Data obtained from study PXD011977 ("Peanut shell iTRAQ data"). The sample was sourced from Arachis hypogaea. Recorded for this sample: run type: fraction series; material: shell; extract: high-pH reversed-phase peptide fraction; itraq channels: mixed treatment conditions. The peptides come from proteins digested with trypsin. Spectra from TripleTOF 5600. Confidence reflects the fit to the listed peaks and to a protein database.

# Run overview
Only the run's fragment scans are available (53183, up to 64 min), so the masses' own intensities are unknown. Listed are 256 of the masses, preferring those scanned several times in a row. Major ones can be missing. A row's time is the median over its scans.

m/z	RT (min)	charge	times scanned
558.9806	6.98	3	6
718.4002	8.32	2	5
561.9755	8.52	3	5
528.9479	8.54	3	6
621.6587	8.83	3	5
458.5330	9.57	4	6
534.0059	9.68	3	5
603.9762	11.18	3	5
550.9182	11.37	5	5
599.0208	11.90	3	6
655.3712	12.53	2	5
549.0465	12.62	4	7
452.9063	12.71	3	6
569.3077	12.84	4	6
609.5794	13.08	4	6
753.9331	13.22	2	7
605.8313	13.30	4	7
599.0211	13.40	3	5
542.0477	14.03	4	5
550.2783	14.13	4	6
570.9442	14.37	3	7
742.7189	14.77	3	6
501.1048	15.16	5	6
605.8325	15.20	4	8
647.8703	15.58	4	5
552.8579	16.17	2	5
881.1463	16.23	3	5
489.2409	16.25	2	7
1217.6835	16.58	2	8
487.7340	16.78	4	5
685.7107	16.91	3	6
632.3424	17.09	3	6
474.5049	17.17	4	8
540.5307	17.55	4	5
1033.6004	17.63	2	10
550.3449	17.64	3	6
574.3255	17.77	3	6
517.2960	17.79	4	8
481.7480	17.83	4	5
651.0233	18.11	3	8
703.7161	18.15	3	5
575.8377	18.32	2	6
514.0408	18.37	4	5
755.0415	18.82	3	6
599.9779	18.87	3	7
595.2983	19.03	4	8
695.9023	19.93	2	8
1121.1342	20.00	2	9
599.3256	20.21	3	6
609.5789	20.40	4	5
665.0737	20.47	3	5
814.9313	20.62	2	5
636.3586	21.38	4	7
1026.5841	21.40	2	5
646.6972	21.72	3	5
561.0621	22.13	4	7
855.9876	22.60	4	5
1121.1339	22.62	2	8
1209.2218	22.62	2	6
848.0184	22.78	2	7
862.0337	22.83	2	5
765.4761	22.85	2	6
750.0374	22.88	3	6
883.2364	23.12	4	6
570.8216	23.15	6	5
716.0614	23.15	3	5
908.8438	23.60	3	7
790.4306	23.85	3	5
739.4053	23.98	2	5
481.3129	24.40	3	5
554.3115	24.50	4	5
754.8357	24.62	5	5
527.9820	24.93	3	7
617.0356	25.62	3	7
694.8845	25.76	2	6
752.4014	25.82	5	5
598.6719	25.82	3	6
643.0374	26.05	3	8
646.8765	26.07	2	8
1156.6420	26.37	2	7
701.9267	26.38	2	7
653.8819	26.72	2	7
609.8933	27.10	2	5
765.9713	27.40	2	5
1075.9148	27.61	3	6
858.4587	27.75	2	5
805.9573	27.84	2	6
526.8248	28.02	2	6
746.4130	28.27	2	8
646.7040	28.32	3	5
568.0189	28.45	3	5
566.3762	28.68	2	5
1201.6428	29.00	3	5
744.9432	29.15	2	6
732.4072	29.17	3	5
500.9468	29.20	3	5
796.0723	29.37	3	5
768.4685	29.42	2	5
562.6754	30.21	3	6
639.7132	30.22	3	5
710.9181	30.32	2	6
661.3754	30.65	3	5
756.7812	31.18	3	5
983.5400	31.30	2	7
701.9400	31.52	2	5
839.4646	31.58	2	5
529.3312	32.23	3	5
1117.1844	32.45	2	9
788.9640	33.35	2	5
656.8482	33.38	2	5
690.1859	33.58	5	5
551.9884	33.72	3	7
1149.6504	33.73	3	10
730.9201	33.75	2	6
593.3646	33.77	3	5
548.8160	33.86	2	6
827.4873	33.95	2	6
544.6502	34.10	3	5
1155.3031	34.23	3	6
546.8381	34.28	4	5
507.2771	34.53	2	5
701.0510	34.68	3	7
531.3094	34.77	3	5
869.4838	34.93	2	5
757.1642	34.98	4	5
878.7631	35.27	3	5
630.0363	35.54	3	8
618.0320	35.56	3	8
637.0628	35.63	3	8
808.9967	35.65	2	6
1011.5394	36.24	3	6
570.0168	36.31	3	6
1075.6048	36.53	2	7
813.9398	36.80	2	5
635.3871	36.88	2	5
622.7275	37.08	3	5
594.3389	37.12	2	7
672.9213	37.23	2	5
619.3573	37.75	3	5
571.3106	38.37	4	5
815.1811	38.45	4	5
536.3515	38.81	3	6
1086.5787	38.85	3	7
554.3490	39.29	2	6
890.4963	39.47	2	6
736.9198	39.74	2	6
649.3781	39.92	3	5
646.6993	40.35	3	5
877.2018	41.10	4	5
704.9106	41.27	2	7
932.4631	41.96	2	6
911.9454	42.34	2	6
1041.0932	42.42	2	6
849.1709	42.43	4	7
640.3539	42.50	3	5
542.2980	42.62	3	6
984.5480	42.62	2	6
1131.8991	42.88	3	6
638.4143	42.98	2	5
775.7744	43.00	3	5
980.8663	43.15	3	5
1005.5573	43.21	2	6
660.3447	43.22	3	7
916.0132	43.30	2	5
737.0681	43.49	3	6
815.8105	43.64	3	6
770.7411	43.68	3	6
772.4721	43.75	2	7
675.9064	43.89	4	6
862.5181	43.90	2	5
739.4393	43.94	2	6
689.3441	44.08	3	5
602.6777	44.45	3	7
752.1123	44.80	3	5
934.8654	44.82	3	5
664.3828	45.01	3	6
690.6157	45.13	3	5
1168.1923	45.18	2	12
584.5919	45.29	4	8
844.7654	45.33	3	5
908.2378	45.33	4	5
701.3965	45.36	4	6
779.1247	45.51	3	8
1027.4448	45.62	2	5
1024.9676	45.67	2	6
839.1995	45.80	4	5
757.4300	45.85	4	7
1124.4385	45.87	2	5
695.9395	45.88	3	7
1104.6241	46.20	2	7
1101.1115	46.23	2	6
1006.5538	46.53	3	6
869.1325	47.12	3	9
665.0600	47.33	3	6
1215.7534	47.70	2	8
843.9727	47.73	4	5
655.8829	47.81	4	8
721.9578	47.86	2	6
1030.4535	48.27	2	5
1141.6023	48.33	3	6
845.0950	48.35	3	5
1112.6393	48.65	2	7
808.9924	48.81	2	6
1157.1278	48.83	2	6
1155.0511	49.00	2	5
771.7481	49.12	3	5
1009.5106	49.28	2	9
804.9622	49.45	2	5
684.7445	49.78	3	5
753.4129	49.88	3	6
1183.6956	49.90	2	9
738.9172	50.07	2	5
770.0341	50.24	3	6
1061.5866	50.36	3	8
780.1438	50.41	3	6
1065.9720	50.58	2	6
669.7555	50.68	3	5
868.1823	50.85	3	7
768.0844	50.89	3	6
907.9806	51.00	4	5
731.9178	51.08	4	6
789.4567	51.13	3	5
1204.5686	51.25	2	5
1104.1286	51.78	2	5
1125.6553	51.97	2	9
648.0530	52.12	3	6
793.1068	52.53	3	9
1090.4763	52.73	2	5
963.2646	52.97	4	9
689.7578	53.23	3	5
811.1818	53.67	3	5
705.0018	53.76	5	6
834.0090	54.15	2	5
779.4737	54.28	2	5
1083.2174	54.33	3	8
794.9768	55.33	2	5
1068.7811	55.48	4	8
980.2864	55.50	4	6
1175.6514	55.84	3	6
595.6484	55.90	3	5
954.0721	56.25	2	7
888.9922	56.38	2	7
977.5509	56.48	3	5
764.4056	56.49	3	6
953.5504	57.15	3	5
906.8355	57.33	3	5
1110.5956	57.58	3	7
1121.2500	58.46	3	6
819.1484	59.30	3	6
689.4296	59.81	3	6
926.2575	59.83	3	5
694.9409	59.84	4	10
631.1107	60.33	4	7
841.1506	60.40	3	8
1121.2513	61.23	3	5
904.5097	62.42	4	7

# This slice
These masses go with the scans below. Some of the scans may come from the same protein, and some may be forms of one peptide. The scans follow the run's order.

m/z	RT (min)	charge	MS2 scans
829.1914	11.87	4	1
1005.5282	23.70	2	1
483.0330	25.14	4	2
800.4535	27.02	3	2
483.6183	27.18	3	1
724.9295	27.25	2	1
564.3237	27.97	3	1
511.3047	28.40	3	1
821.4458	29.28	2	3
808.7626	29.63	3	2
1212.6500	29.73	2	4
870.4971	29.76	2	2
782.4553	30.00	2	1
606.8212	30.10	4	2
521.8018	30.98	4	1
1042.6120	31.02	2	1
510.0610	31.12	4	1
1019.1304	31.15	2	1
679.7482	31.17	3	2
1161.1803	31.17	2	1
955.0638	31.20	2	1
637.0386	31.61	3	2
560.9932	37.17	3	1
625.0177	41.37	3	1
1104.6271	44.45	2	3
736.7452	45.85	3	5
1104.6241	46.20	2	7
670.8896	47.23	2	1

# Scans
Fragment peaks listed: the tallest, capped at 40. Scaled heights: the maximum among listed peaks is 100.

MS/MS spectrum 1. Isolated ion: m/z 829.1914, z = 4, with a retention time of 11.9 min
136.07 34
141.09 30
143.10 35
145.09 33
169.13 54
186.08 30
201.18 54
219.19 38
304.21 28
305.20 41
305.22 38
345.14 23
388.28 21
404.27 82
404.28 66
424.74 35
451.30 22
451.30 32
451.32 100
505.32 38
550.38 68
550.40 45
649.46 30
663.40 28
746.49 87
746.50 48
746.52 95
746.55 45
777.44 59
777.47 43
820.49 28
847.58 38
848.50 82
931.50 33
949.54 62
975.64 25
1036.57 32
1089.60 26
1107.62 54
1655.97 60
Likeliest peptide: (+304.21)-VTTGNATSAN(+0.98)GSQQVDTENASGATPVVK(+304.21)
Conf.: about even, 50%
Other contenders: (+304.21)-VTTGNATSANGSQQVDTENASGATPVVK(+304.21) via the M+1 peak (less likely, 20%); (+304.21)-VTTGNATSANGSQQVDTEN(+0.98)ASGATPVVK(+304.21) (less likely, 10%)
Fragment ions, assuming the first: [(305.22, "tag ion"), (345.14, "internal TEN"), (404.28, "b1"), (451.30, "y6-NH3++"), (451.32, "y1"), (505.32, "b2"), (550.38, "y2"), (649.46, "y3"), (663.40, "b4"), (746.50, "y4"), (777.44, "b5"), (931.50, "b7-H2O"), (949.54, "b7"), (1036.57, "b8"), (1089.60, "b9-H2O")]

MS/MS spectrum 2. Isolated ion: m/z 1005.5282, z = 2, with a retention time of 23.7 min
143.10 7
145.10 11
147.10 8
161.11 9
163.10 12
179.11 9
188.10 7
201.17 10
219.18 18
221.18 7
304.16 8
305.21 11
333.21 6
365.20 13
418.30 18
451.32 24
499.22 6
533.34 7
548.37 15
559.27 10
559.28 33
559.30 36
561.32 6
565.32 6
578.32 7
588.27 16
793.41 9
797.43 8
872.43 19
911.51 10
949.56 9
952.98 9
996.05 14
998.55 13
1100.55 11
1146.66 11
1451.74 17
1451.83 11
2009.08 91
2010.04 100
Likeliest peptide: (+304.21)-ISYEIVEPTDPETGR
Conf.: highly likely, 90%
Fragment ions: [(305.21, "tag ion"), (418.30, "b1"), (559.28, "y5"), (797.43, "b4"), (872.43, "y8"), (1451.74, "b10")]

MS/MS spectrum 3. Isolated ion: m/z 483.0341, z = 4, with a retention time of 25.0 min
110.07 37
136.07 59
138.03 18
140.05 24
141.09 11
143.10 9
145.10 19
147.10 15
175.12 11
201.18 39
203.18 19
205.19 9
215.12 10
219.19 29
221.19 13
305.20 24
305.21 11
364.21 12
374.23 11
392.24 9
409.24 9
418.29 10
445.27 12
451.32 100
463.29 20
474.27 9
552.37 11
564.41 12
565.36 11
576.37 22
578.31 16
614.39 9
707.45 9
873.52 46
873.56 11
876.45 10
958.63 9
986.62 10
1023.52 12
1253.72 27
Likeliest peptide: (+304.21)-TFHAN(+0.98)FVAAITK(+304.21)
Conf.: about even, 40%
Fragment ions: [(305.21, "tag ion"), (451.32, "y1"), (552.37, "y2"), (876.45, "b5"), (1023.52, "b6")]

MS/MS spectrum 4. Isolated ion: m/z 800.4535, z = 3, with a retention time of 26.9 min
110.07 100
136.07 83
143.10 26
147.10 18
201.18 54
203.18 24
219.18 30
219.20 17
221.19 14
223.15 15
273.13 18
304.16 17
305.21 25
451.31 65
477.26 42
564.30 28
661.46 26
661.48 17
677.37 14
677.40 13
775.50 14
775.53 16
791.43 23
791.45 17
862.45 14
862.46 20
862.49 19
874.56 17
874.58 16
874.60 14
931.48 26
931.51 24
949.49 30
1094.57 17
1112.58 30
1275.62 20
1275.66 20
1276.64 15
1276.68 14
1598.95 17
Likeliest peptide: (+304.21)-GDSLNASYYHIVNPLK(+304.21)
Conf.: almost certain, 99%
Fragment ions: [(451.31, "y1"), (477.26, "b2"), (564.30, "b3"), (661.46, "y3"), (677.37, "b4"), (775.50, "y4"), (791.43, "b5"), (862.46, "b6"), (874.56, "y5"), (931.48, "b7-H2O"), (949.49, "b7"), (1275.62, "b9")]

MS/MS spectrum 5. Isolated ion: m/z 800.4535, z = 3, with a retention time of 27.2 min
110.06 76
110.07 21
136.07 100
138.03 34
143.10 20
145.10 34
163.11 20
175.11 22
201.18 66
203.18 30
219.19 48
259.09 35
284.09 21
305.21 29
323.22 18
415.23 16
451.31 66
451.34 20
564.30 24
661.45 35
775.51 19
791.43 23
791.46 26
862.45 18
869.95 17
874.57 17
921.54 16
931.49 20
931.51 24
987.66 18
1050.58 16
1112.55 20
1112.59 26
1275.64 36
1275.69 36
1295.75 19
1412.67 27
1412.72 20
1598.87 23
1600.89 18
Same precursor as scan 4 and at about the same time. The peaks in common include scan 4's b3, b5, b6, b9, y1, y3, y4 and y5.
Likeliest peptide: (+304.21)-GDSLNASYYHIVNPLK(+304.21)
Conf.: almost certain, 99%
Fragment ions: [(110.07, "H immonium"), (451.31, "y1"), (564.30, "b3"), (661.45, "y3"), (775.51, "y4"), (791.43, "b5"), (862.45, "b6"), (869.95, "b13++"), (874.57, "y5"), (931.49, "b7-H2O"), (987.66, "y6"), (1112.55, "b8"), (1275.64, "b9"), (1412.67, "b10")]

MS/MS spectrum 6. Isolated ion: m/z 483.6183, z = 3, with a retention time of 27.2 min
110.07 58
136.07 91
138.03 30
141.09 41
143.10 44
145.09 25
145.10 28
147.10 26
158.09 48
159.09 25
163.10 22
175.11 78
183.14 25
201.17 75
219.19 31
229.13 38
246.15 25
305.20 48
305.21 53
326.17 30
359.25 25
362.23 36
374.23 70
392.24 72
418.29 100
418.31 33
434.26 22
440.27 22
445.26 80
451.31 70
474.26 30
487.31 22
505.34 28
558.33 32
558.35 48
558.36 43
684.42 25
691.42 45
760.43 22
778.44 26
Likeliest peptide: (+304.21)-SLADSLLAQAR
Conf.: almost certain, 99%
Fragment ions: [(229.13, "y2-NH3"), (246.15, "y2"), (392.24, "b1"), (445.26, "y4"), (487.31, "b2-H2O"), (505.34, "b2"), (558.33, "y5"), (558.36, "b3-H2O"), (760.43, "b5-H2O"), (778.44, "b5")]

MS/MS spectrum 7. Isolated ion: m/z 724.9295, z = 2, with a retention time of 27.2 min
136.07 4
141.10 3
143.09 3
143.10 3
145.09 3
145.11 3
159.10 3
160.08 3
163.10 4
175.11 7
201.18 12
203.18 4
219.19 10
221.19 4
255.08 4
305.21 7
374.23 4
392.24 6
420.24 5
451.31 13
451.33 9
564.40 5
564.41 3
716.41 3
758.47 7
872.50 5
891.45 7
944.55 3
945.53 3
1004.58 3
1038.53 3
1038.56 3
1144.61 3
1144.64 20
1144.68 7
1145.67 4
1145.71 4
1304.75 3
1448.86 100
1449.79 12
Likeliest peptide: (+304.21)-SLADSLLAQAR
Conf.: highly likely, 90%
Fragment ions: [(392.24, "b1"), (716.41, "precursor-NH3++"), (758.47, "y7"), (1004.58, "b7")]

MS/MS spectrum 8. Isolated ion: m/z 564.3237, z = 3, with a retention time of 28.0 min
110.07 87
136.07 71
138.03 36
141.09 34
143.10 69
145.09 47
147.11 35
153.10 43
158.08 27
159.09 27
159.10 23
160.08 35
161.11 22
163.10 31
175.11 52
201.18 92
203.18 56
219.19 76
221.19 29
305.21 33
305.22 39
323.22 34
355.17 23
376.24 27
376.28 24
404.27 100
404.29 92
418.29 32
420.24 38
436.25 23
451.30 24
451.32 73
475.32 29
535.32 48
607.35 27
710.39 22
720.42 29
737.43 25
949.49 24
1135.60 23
Likeliest peptide: (+304.21)-VALGPGGDLMLTSR
Conf.: highly likely, 90%
Fragment ions: [(376.28, "a1"), (404.29, "b1"), (475.32, "b2"), (720.42, "y6"), (949.49, "y9")]

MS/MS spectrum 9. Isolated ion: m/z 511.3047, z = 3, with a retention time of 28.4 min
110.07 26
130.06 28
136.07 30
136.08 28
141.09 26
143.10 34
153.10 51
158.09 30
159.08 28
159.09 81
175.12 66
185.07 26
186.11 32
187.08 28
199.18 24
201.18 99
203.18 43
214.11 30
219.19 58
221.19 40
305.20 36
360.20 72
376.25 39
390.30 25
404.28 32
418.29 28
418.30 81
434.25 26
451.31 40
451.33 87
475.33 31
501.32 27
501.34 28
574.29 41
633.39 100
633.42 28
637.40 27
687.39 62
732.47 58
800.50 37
Likeliest peptide: (+304.21)-LTNVILVDANR
Conf.: almost certain, 99%
Fragment ions: [(175.12, "y1"), (360.20, "y3"), (390.30, "a1"), (418.30, "b1"), (501.34, "b2-H2O"), (574.29, "y5"), (633.39, "b3"), (687.39, "y6"), (732.47, "b4")]

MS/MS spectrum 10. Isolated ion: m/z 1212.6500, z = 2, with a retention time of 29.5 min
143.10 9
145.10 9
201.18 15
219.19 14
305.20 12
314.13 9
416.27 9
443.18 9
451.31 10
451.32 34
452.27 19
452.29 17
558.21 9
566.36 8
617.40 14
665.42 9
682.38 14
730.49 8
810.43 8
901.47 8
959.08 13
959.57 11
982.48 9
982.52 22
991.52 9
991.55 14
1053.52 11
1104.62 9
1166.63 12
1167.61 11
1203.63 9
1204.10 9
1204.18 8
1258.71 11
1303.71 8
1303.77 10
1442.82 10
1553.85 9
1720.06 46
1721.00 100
Likeliest peptide: (+304.21)-FTEQGDALTFESEVDK(+304.21)
Conf.: highly likely, 90%
Fragment ions: [(451.32, "y1"), (452.29, "b1"), (665.42, "y3"), (682.38, "b3"), (810.43, "b4"), (982.48, "b6"), (1053.52, "b7"), (1203.63, "precursor-H2O++")]

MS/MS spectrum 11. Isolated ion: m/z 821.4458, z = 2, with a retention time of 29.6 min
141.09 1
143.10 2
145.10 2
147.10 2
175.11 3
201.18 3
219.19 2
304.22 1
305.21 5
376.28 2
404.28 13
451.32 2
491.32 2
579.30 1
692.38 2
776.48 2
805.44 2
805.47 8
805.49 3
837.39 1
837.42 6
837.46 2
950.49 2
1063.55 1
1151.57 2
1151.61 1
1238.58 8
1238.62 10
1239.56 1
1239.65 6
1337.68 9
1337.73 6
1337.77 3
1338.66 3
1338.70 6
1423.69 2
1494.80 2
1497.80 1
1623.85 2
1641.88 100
Likeliest peptide: (+304.21)-VSC(+57.02)ADILTMATR
Conf.: highly likely, 90%
Fragment ions: [(376.28, "a1"), (404.28, "b1"), (491.32, "b2"), (579.30, "y5"), (692.38, "y6"), (805.47, "y7"), (837.42, "b5"), (950.49, "b6"), (1063.55, "b7"), (1151.57, "y10"), (1238.58, "y11")]

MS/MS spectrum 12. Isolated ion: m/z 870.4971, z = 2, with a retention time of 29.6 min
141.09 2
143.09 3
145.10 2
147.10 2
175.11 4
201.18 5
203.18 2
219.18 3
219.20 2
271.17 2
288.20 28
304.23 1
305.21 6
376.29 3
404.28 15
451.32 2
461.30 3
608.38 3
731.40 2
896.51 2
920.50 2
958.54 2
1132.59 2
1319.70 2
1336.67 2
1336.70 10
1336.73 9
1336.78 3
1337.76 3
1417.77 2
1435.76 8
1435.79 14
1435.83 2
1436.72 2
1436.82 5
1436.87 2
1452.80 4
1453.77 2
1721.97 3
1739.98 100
Likeliest peptide: (+304.21)-VGFSSNLNTLDLR
Conf.: almost certain, 99%
Fragment ions: [(271.17, "y2-NH3"), (288.20, "y2"), (376.29, "a1"), (404.28, "b1"), (461.30, "b2"), (608.38, "b3"), (731.40, "y6"), (958.54, "y8"), (1132.59, "y10"), (1319.70, "b10-H2O"), (1336.67, "y12"), (1337.76, "b10"), (1435.76, "b11-NH3")]

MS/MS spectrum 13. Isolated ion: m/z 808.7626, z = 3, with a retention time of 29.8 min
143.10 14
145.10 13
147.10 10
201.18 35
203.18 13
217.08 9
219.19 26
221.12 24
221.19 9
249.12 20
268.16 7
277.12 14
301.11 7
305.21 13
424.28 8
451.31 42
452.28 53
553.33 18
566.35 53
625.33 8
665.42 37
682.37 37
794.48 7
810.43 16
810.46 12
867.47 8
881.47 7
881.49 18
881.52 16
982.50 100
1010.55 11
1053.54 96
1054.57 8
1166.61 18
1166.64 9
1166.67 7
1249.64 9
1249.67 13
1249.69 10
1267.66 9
Same neutral mass as scan 10, at another charge and at about the same time. Recurring here: that scan's b1, b3, b4, b6, y1 and y3.
Likeliest peptide: (+304.21)-FTEQGDALTFESEVDK(+304.21)
Conf.: almost certain, 99%
Fragment ions: [(249.12, "internal TF"), (277.12, "internal FE"), (424.28, "a1"), (451.31, "y1"), (452.28, "b1"), (553.33, "b2"), (566.35, "y2"), (665.42, "y3"), (682.37, "b3"), (810.43, "b4"), (881.49, "y5"), (982.50, "b6"), (1166.61, "b8"), (1249.64, "b9-H2O"), (1267.66, "b9")]

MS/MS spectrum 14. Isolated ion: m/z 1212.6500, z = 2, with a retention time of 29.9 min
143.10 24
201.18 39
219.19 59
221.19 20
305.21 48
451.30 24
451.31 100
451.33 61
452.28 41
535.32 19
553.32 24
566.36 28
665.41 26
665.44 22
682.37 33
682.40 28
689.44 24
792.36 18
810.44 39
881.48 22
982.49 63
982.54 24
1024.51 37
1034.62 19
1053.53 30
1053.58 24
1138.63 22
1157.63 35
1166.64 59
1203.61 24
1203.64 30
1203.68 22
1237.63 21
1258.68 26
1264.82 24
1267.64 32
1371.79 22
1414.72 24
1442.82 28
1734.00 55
Same precursor as scan 10 and at about the same time. Shared peaks include scan 10's b1, b3, b4, b6, b7, y1 and y3.
Likeliest peptide: (+304.21)-FTEQGDALTFESEVDK(+304.21)
Conf.: almost certain, 99%
Fragment ions: [(305.21, "tag ion"), (451.31, "y1"), (452.28, "b1"), (535.32, "b2-H2O"), (553.32, "b2"), (566.36, "y2"), (665.41, "y3"), (682.37, "b3"), (810.44, "b4"), (881.48, "y5"), (982.49, "b6"), (1053.53, "b7"), (1203.61, "precursor-H2O++"), (1267.64, "b9"), (1414.72, "b10")]

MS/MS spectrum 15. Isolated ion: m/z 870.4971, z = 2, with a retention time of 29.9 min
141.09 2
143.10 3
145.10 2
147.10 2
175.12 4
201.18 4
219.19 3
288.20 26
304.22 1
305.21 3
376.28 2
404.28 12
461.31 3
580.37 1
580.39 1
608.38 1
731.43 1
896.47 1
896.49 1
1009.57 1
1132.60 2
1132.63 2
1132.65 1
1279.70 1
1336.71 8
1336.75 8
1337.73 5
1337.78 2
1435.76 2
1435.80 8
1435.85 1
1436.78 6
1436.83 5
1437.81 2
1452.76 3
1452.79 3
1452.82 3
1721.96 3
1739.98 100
The same precursor as scan 12 and at about the same time. Shared peaks include scan 12's b1, b2, b3, y2 and y10.
Likeliest peptide: (+304.21)-VGFSSNLNTLDLR
Conf.: almost certain, 99%
Fragment ions: [(288.20, "y2"), (376.28, "a1"), (404.28, "b1"), (461.31, "b2"), (580.37, "a3"), (608.38, "b3"), (896.47, "b6"), (1009.57, "b7"), (1132.60, "y10"), (1336.71, "y12"), (1337.73, "b10"), (1435.76, "b11-NH3"), (1452.76, "b11")]

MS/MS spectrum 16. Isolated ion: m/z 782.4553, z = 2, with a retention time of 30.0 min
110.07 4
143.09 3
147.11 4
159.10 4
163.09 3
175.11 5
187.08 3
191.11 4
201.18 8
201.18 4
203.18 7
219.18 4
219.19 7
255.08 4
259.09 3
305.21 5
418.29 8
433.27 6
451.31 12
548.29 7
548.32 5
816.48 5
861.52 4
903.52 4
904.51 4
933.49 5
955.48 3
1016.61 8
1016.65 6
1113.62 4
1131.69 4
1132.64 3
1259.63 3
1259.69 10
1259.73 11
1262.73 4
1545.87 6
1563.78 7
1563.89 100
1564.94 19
Likeliest peptide: (+304.21)-QDISLAMVNLR
Conf.: highly likely, 85%
Fragment ions: [(433.27, "b1"), (548.29, "b2"), (816.48, "y7"), (903.52, "y8"), (1016.61, "y9"), (1113.62, "y10-H2O"), (1259.69, "b9-NH3"), (1563.89, "precursor")]

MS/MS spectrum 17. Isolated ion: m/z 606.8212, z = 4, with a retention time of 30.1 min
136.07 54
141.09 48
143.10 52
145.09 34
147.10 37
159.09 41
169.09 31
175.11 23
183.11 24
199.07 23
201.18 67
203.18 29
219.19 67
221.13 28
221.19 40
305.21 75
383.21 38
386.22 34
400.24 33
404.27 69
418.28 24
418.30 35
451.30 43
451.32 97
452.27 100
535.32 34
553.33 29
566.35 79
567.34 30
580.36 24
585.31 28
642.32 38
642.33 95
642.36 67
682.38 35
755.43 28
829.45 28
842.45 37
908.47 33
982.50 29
The same neutral mass as scan 13, at another charge and at about the same time. Shared peaks include that scan's b1, b2, b3, y1 and y2.
Likeliest peptide: (+304.21)-FTEQGDALTFESEVDK(+304.21)
Conf.: highly likely, 90%
Fragment ions: [(451.32, "y1"), (452.27, "b1"), (535.32, "b2-H2O"), (553.33, "b2"), (566.35, "y2"), (682.38, "b3")]

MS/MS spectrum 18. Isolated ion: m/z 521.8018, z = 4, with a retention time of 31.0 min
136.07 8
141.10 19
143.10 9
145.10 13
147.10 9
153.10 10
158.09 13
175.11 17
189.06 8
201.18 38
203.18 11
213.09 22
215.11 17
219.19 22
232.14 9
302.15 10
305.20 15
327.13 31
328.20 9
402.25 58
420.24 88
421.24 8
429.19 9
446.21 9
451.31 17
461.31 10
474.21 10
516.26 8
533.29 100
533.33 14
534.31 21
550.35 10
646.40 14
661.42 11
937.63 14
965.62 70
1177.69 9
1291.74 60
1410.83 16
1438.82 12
Likeliest peptide: (+304.21)-DIK(+304.21)PDNFLMGLGR
Conf.: highly likely, 90%
Other contenders: (+304.21)-DLK(+304.21)PDNFLMGLGR (less likely, 10%)
Fragment ions, assuming the first: [(213.09, "internal PD"), (215.11, "y2-NH3"), (232.14, "y2"), (302.15, "internal LMG"), (327.13, "internal PDN"), (328.20, "y3-NH3"), (402.25, "y4"), (420.24, "b1"), (516.26, "y5-NH3"), (533.29, "y5"), (533.33, "b2"), (937.63, "a3"), (965.62, "b3"), (1177.69, "b5"), (1291.74, "b6"), (1410.83, "a7"), (1438.82, "b7")]

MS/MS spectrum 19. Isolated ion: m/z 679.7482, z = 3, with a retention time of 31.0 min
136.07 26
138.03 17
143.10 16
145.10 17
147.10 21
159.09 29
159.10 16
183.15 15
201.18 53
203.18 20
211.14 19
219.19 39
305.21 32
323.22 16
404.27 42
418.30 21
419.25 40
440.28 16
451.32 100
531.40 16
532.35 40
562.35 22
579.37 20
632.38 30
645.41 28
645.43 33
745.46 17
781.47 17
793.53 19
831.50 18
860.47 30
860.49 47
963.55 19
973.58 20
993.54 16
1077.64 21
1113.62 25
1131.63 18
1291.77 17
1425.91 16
Likeliest peptide: (+304.21)-VNNLDLTGITLQK(+304.21)
Conf.: almost certain, 99%
Fragment ions: [(404.27, "b1"), (451.32, "y1"), (562.35, "y2-NH3"), (579.37, "y2"), (632.38, "b3"), (745.46, "b4"), (860.47, "b5"), (973.58, "b6"), (1113.62, "b8-H2O"), (1131.63, "b8")]

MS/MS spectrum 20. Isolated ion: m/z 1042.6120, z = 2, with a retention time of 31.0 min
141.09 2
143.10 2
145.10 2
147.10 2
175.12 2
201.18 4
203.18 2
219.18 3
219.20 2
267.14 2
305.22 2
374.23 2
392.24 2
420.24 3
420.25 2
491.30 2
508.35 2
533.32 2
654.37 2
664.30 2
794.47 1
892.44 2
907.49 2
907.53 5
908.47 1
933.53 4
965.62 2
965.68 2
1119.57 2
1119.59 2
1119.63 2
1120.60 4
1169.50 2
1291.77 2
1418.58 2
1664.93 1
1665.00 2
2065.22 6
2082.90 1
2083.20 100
Same neutral mass as scan 18, at another charge and at about the same time. Shared peaks include that scan's b1, b2 and b3.
Likeliest peptide: (+304.21)-DIK(+304.21)PDNFLMGLGR
Conf.: more likely than not, 80%
Other contenders: (+304.21)-DLK(+304.21)PDNFLMGLGR (less likely, 10%)
Fragment ions, assuming the first: [(175.12, "y1"), (392.24, "a1"), (420.24, "b1"), (533.32, "b2"), (907.49, "y8"), (965.62, "b3"), (1119.57, "y10"), (1664.93, "y12")]

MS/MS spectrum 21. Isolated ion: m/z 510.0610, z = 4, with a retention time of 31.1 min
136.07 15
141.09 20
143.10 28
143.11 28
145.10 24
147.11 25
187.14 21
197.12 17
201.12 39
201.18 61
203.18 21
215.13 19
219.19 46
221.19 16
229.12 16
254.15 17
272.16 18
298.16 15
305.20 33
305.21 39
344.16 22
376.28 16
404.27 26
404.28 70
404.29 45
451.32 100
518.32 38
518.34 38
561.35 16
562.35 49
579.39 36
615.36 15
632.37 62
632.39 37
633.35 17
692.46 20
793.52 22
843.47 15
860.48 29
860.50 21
Same neutral mass as scan 19, at another charge and at about the same time. Recurring here: that scan's b1, b3, b5, y1 and y2.
Likeliest peptide: (+304.21)-VNNLDLTGITLQK(+304.21)
Conf.: almost certain, 99%
Fragment ions: [(272.16, "internal LTG"), (305.21, "tag ion"), (376.28, "a1"), (404.28, "b1"), (451.32, "y1"), (518.32, "b2"), (562.35, "y2-NH3"), (579.39, "y2"), (632.37, "b3"), (692.46, "y3"), (793.52, "y4"), (860.48, "b5")]

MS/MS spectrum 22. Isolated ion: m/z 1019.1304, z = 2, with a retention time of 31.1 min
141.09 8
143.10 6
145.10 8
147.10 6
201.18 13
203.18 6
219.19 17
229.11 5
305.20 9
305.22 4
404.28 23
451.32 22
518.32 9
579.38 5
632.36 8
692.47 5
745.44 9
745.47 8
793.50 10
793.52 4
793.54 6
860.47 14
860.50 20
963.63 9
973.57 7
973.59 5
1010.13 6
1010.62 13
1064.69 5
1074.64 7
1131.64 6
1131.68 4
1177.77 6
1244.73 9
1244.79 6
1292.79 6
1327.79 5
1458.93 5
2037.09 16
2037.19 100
The same neutral mass as scan 19, at another charge and at about the same time. The peaks in common include that scan's b1, b3, b4, b5, b6, b8, y1 and y2.
Likeliest peptide: (+304.21)-VNNLDLTGITLQK(+304.21)
Conf.: almost certain, 99%
Fragment ions: [(404.28, "b1"), (451.32, "y1"), (518.32, "b2"), (579.38, "y2"), (632.36, "b3"), (692.47, "y3"), (745.44, "b4"), (793.50, "y4"), (860.47, "b5"), (973.57, "b6"), (1131.64, "b8"), (1244.73, "b9"), (1292.79, "y9")]

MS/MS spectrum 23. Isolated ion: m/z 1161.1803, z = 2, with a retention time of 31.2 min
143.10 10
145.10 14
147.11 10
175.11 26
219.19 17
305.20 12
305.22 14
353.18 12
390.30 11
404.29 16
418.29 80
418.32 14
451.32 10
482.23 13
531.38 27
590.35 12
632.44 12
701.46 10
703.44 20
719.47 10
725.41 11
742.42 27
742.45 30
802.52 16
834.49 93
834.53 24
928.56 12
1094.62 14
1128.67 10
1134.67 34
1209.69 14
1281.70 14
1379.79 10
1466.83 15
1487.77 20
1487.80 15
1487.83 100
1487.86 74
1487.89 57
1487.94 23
Likeliest peptide: (+304.21)-IITSDPYVTVSVPQATVAR
Conf.: highly likely, 90%
Fragment ions: [(390.30, "a1"), (418.29, "b1"), (531.38, "b2"), (701.46, "b4-H2O"), (719.47, "b4"), (742.42, "y7"), (834.49, "b5"), (1094.62, "b7"), (1209.69, "y12-H2O"), (1487.83, "y14")]

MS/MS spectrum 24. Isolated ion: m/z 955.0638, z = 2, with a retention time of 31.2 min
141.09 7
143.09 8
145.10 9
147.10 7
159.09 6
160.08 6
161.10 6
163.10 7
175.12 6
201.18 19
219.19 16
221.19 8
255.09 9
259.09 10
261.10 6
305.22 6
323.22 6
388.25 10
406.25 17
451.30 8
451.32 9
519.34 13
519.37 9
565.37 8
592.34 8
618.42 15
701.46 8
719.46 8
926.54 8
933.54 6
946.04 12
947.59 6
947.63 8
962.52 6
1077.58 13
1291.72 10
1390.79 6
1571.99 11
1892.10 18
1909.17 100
Likeliest peptide: (+304.21)-TLVTLDFSYNK(+304.21)
Conf.: almost certain, 99%
Fragment ions: [(406.25, "b1"), (451.32, "y1"), (519.34, "b2"), (565.37, "y2"), (618.42, "b3"), (701.46, "b4-H2O"), (719.46, "b4"), (946.04, "precursor-H2O++"), (947.59, "b6"), (962.52, "y5")]

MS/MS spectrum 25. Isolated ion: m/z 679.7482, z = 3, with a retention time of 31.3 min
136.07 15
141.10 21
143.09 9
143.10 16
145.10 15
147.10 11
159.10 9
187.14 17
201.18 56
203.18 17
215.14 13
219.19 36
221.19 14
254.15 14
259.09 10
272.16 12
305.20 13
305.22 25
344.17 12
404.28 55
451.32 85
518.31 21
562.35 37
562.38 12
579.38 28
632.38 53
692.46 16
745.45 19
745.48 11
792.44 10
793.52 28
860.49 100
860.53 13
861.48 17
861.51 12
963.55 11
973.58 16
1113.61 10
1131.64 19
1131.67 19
The same precursor as scan 19 and at about the same time. Recurring here: that scan's b1, b3, b4, b6, b8, y1 and y2.
Likeliest peptide: (+304.21)-VNNLDLTGITLQK(+304.21)
Conf.: almost certain, 99%
Fragment ions: [(272.16, "internal LTG"), (305.22, "tag ion"), (404.28, "b1"), (451.32, "y1"), (518.31, "b2"), (562.35, "y2-NH3"), (579.38, "y2"), (632.38, "b3"), (692.46, "y3"), (745.45, "b4"), (793.52, "y4"), (860.49, "b5"), (973.58, "b6"), (1113.61, "b8-H2O"), (1131.64, "b8")]

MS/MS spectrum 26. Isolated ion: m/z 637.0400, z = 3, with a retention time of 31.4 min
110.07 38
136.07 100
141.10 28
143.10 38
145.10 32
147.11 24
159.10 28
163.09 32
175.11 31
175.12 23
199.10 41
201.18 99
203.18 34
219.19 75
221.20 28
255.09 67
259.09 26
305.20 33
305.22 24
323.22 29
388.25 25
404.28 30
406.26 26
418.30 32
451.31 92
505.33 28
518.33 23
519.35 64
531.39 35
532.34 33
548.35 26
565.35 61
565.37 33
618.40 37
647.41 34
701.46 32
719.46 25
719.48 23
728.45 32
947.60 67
The same neutral mass as scan 24, at another charge and at about the same time. Recurring here: that scan's b1, b2, b4 and y1.
Likeliest peptide: (+304.21)-TLVTLDFSYNK(+304.21)
Conf.: almost certain, 99%
Fragment ions: [(406.26, "b1"), (451.31, "y1"), (519.35, "b2"), (565.35, "y2"), (618.40, "b3"), (701.46, "b4-H2O"), (719.46, "b4")]

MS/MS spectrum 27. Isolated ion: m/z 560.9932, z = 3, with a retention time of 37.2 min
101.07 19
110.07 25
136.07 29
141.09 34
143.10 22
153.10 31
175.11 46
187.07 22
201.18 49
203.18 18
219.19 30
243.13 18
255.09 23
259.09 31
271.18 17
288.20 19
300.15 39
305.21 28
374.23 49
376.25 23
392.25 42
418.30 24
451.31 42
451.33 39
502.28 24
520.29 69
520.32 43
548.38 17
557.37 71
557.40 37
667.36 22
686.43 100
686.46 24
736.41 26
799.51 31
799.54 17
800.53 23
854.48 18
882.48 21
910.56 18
Likeliest peptide: (+304.21)-SQFSQIEGLVIR
Conf.: almost certain, 99%
Fragment ions: [(271.18, "y2-NH3"), (288.20, "y2"), (305.21, "tag ion"), (392.25, "b1"), (520.29, "b2"), (557.37, "y5"), (667.36, "b3"), (686.43, "y6"), (736.41, "b4-H2O"), (799.51, "y7"), (882.48, "b5"), (910.56, "y8-NH3")]

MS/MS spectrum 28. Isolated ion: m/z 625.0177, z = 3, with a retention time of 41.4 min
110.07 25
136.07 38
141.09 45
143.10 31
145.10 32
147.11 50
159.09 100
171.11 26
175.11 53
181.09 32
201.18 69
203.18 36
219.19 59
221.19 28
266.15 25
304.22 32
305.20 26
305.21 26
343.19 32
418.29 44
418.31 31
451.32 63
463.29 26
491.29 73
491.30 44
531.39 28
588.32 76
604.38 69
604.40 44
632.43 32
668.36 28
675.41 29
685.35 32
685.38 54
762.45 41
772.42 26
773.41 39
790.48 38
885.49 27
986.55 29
Likeliest peptide: (+304.21)-WLWPTISPPASTGR
Conf.: highly likely, 90%
Fragment ions: [(266.15, "internal PPA"), (305.21, "tag ion"), (343.19, "y7++"), (463.29, "a1"), (491.29, "b1"), (588.32, "y6"), (604.38, "b2"), (685.35, "y7"), (762.45, "a3"), (885.49, "y9")]

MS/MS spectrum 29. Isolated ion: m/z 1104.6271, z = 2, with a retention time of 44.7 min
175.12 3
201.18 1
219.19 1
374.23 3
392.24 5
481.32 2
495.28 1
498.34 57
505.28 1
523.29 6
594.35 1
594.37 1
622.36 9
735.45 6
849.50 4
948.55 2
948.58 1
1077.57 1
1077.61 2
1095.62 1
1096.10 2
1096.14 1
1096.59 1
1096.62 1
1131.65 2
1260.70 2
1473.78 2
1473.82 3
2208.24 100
Likeliest peptide: (+304.21)-SMVINVEYNQLDPLLR
Conf.: almost certain, 99%
Fragment ions: [(175.12, "y1"), (392.24, "b1"), (481.32, "y4-NH3"), (498.34, "y4"), (505.28, "b2-H2O"), (523.29, "b2"), (594.35, "a3"), (622.36, "b3"), (735.45, "b4"), (849.50, "b5"), (948.55, "b6"), (1077.61, "b7"), (1095.62, "precursor-H2O++"), (1096.10, "precursor-NH3++"), (1473.78, "y12")]

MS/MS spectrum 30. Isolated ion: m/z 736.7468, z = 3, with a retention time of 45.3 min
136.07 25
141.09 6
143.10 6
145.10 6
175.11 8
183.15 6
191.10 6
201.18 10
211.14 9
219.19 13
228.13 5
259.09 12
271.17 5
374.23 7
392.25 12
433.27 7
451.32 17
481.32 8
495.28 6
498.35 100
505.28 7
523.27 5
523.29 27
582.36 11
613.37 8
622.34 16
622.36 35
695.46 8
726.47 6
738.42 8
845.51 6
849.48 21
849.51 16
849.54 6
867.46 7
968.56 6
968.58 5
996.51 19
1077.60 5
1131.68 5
Same neutral mass as scan 29, in a different charge state. Recurring here: scan 29's b1, b2, b3, b5, b7 and y4.
Likeliest peptide: (+304.21)-SMVINVEYNQLDPLLR
Conf.: almost certain, 99%
Fragment ions: [(271.17, "y2-NH3"), (392.25, "b1"), (481.32, "y4-NH3"), (498.35, "y4"), (505.28, "b2-H2O"), (523.29, "b2"), (613.37, "y5"), (622.36, "b3"), (849.48, "b5"), (968.56, "y8"), (1077.60, "b7")]

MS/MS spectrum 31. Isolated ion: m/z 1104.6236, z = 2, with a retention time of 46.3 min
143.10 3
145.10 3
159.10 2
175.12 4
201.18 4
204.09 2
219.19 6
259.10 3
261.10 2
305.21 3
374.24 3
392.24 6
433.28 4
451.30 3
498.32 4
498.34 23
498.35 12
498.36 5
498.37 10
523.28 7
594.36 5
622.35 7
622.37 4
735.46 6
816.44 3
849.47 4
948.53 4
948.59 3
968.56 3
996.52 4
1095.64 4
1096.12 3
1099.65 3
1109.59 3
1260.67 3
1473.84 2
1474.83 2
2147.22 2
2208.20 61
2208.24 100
Same precursor as scan 29, but 2 min later. Shared peaks include scan 29's b1, b2, b3, b6, y1 and y4.
Likeliest peptide: (+304.21)-SMVINVEYNQLDPLLR
Conf.: almost certain, 99%
Fragment ions: [(175.12, "y1"), (392.24, "b1"), (498.34, "y4"), (523.28, "b2"), (594.36, "a3"), (622.35, "b3"), (849.47, "b5"), (948.53, "b6"), (968.56, "y8"), (1260.67, "y10")]

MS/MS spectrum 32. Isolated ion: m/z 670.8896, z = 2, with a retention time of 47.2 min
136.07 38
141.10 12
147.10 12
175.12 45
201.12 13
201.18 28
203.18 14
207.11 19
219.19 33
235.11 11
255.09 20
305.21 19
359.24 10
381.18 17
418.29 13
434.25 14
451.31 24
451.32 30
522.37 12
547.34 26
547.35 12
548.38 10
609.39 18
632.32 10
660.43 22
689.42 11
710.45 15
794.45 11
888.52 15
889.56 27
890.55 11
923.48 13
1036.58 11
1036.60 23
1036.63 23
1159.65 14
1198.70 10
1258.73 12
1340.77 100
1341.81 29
Likeliest peptide: (+304.21)-LELMLFDR
Conf.: highly likely, 90%
Fragment ions: [(175.12, "y1"), (418.29, "b1"), (547.34, "b2"), (660.43, "b3"), (923.48, "y7")]

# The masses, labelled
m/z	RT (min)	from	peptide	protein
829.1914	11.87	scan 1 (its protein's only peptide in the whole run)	(+304.21)-VTTGNATSAN(+0.98)GSQQVDTENASGATPVVK(+304.21) (uncertain)	ZZ-type domain-containing protein (A0A445EQK7) (rests on one peptide)
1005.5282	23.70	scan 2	(+304.21)-ISYEIVEPTDPETGR	UDENN domain-containing protein (A0A445EPJ9)
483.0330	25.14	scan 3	(+304.21)-TFHAN(+0.98)FVAAITK(+304.21) (only a guess)	Peroxidase (A0A444ZAI4), if the peptide is right
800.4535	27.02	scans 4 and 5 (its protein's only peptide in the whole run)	(+304.21)-GDSLNASYYHIVNPLK(+304.21)	Mitochondrial outer membrane protein porin (A0A445B3G3) (rests on one peptide)
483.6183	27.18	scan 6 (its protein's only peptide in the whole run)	(+304.21)-SLADSLLAQAR	Amine oxidase domain-containing protein (A0A444YKG4) (rests on one peptide)
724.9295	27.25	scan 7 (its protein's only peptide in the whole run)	(+304.21)-SLADSLLAQAR	Amine oxidase domain-containing protein (A0A444YKG4) (rests on one peptide)
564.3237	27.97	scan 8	(+304.21)-VALGPGGDLMLTSR	glucose-6-phosphate 1-epimerase (A0A445ENW3)
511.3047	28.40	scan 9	(+304.21)-LTNVILVDANR	UDENN domain-containing protein (A0A445EPJ9)
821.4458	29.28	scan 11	(+304.21)-VSC(+57.02)ADILTMATR	Peroxidase (A0A444ZAI4)
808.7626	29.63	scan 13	(+304.21)-FTEQGDALTFESEVDK(+304.21)	glucose-6-phosphate 1-epimerase (A0A445ENW3)
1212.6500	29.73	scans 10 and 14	(+304.21)-FTEQGDALTFESEVDK(+304.21)	glucose-6-phosphate 1-epimerase (A0A445ENW3)
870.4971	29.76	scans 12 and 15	(+304.21)-VGFSSNLNTLDLR	Leucine-rich repeat-containing N-terminal plant-type domain-containing protein (A0A444ZT69)
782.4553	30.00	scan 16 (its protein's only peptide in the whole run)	(+304.21)-QDISLAMVNLR	PROP1-like PPR domain-containing protein (A0A445CM17) (rests on one peptide)
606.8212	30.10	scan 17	(+304.21)-FTEQGDALTFESEVDK(+304.21)	glucose-6-phosphate 1-epimerase (A0A445ENW3)
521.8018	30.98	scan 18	(+304.21)-DIK(+304.21)PDNFLMGLGR	non-specific serine/threonine protein kinase (A0A445EP82)
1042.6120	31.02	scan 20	(+304.21)-DIK(+304.21)PDNFLMGLGR (I or L uncertain)	non-specific serine/threonine protein kinase (A0A445EP82)
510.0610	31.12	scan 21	(+304.21)-VNNLDLTGITLQK(+304.21)	Leucine-rich repeat-containing N-terminal plant-type domain-containing protein (A0A444ZT69)
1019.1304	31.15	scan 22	(+304.21)-VNNLDLTGITLQK(+304.21)	Leucine-rich repeat-containing N-terminal plant-type domain-containing protein (A0A444ZT69)
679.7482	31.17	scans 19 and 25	(+304.21)-VNNLDLTGITLQK(+304.21)	Leucine-rich repeat-containing N-terminal plant-type domain-containing protein (A0A444ZT69)
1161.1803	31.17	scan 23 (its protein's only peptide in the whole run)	(+304.21)-IITSDPYVTVSVPQATVAR	Phospholipase D (A0A444WUT3) (rests on one peptide)
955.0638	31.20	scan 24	(+304.21)-TLVTLDFSYNK(+304.21)	Leucine-rich repeat-containing N-terminal plant-type domain-containing protein (A0A444ZT69)
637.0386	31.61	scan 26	(+304.21)-TLVTLDFSYNK(+304.21)	Leucine-rich repeat-containing N-terminal plant-type domain-containing protein (A0A444ZT69)
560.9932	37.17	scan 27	(+304.21)-SQFSQIEGLVIR	FAD-binding domain-containing protein (A0A445E4A6)
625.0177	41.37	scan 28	(+304.21)-WLWPTISPPASTGR	FAD-binding domain-containing protein (A0A445E4A6)
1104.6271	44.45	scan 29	(+304.21)-SMVINVEYNQLDPLLR	UTP-monosaccharide-1-phosphate uridylyltransferase (A0A445BST8)
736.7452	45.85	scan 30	(+304.21)-SMVINVEYNQLDPLLR	UTP-monosaccharide-1-phosphate uridylyltransferase (A0A445BST8)
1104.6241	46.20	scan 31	(+304.21)-SMVINVEYNQLDPLLR	UTP-monosaccharide-1-phosphate uridylyltransferase (A0A445BST8)
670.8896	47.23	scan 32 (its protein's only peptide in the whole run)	(+304.21)-LELMLFDR	L-ascorbate peroxidase (A0A445C0Z0) (rests on one peptide)

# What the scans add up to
- Scans 2 and 9: 2 peptides of UDENN domain-containing protein (Ahy_A01g001697, A0A445EPJ9). These scans cover residues 372-386 and 654-664 of its 1204 residues.
- Scans 8, 10, 13, 14 and 17: 2 peptides of glucose-6-phosphate 1-epimerase (Ahy_A01g001544, A0A445ENW3). These scans cover residues 137-150 and 199-214 of its 315 residues.
- Scans 12, 15, 19, 21, 22, 24, 25 and 26: 3 peptides of Leucine-rich repeat-containing N-terminal plant-type domain-containing protein (Ahy_B03g062140, A0A444ZT69). These scans cover residues 82-94, 156-166 and 270-282 of its 342 residues.
- Scans 27 and 28: 2 peptides of FAD-binding domain-containing protein (Ahy_A03g016771, A0A445E4A6). These scans cover residues 111-122 and 318-331 of its 446 residues.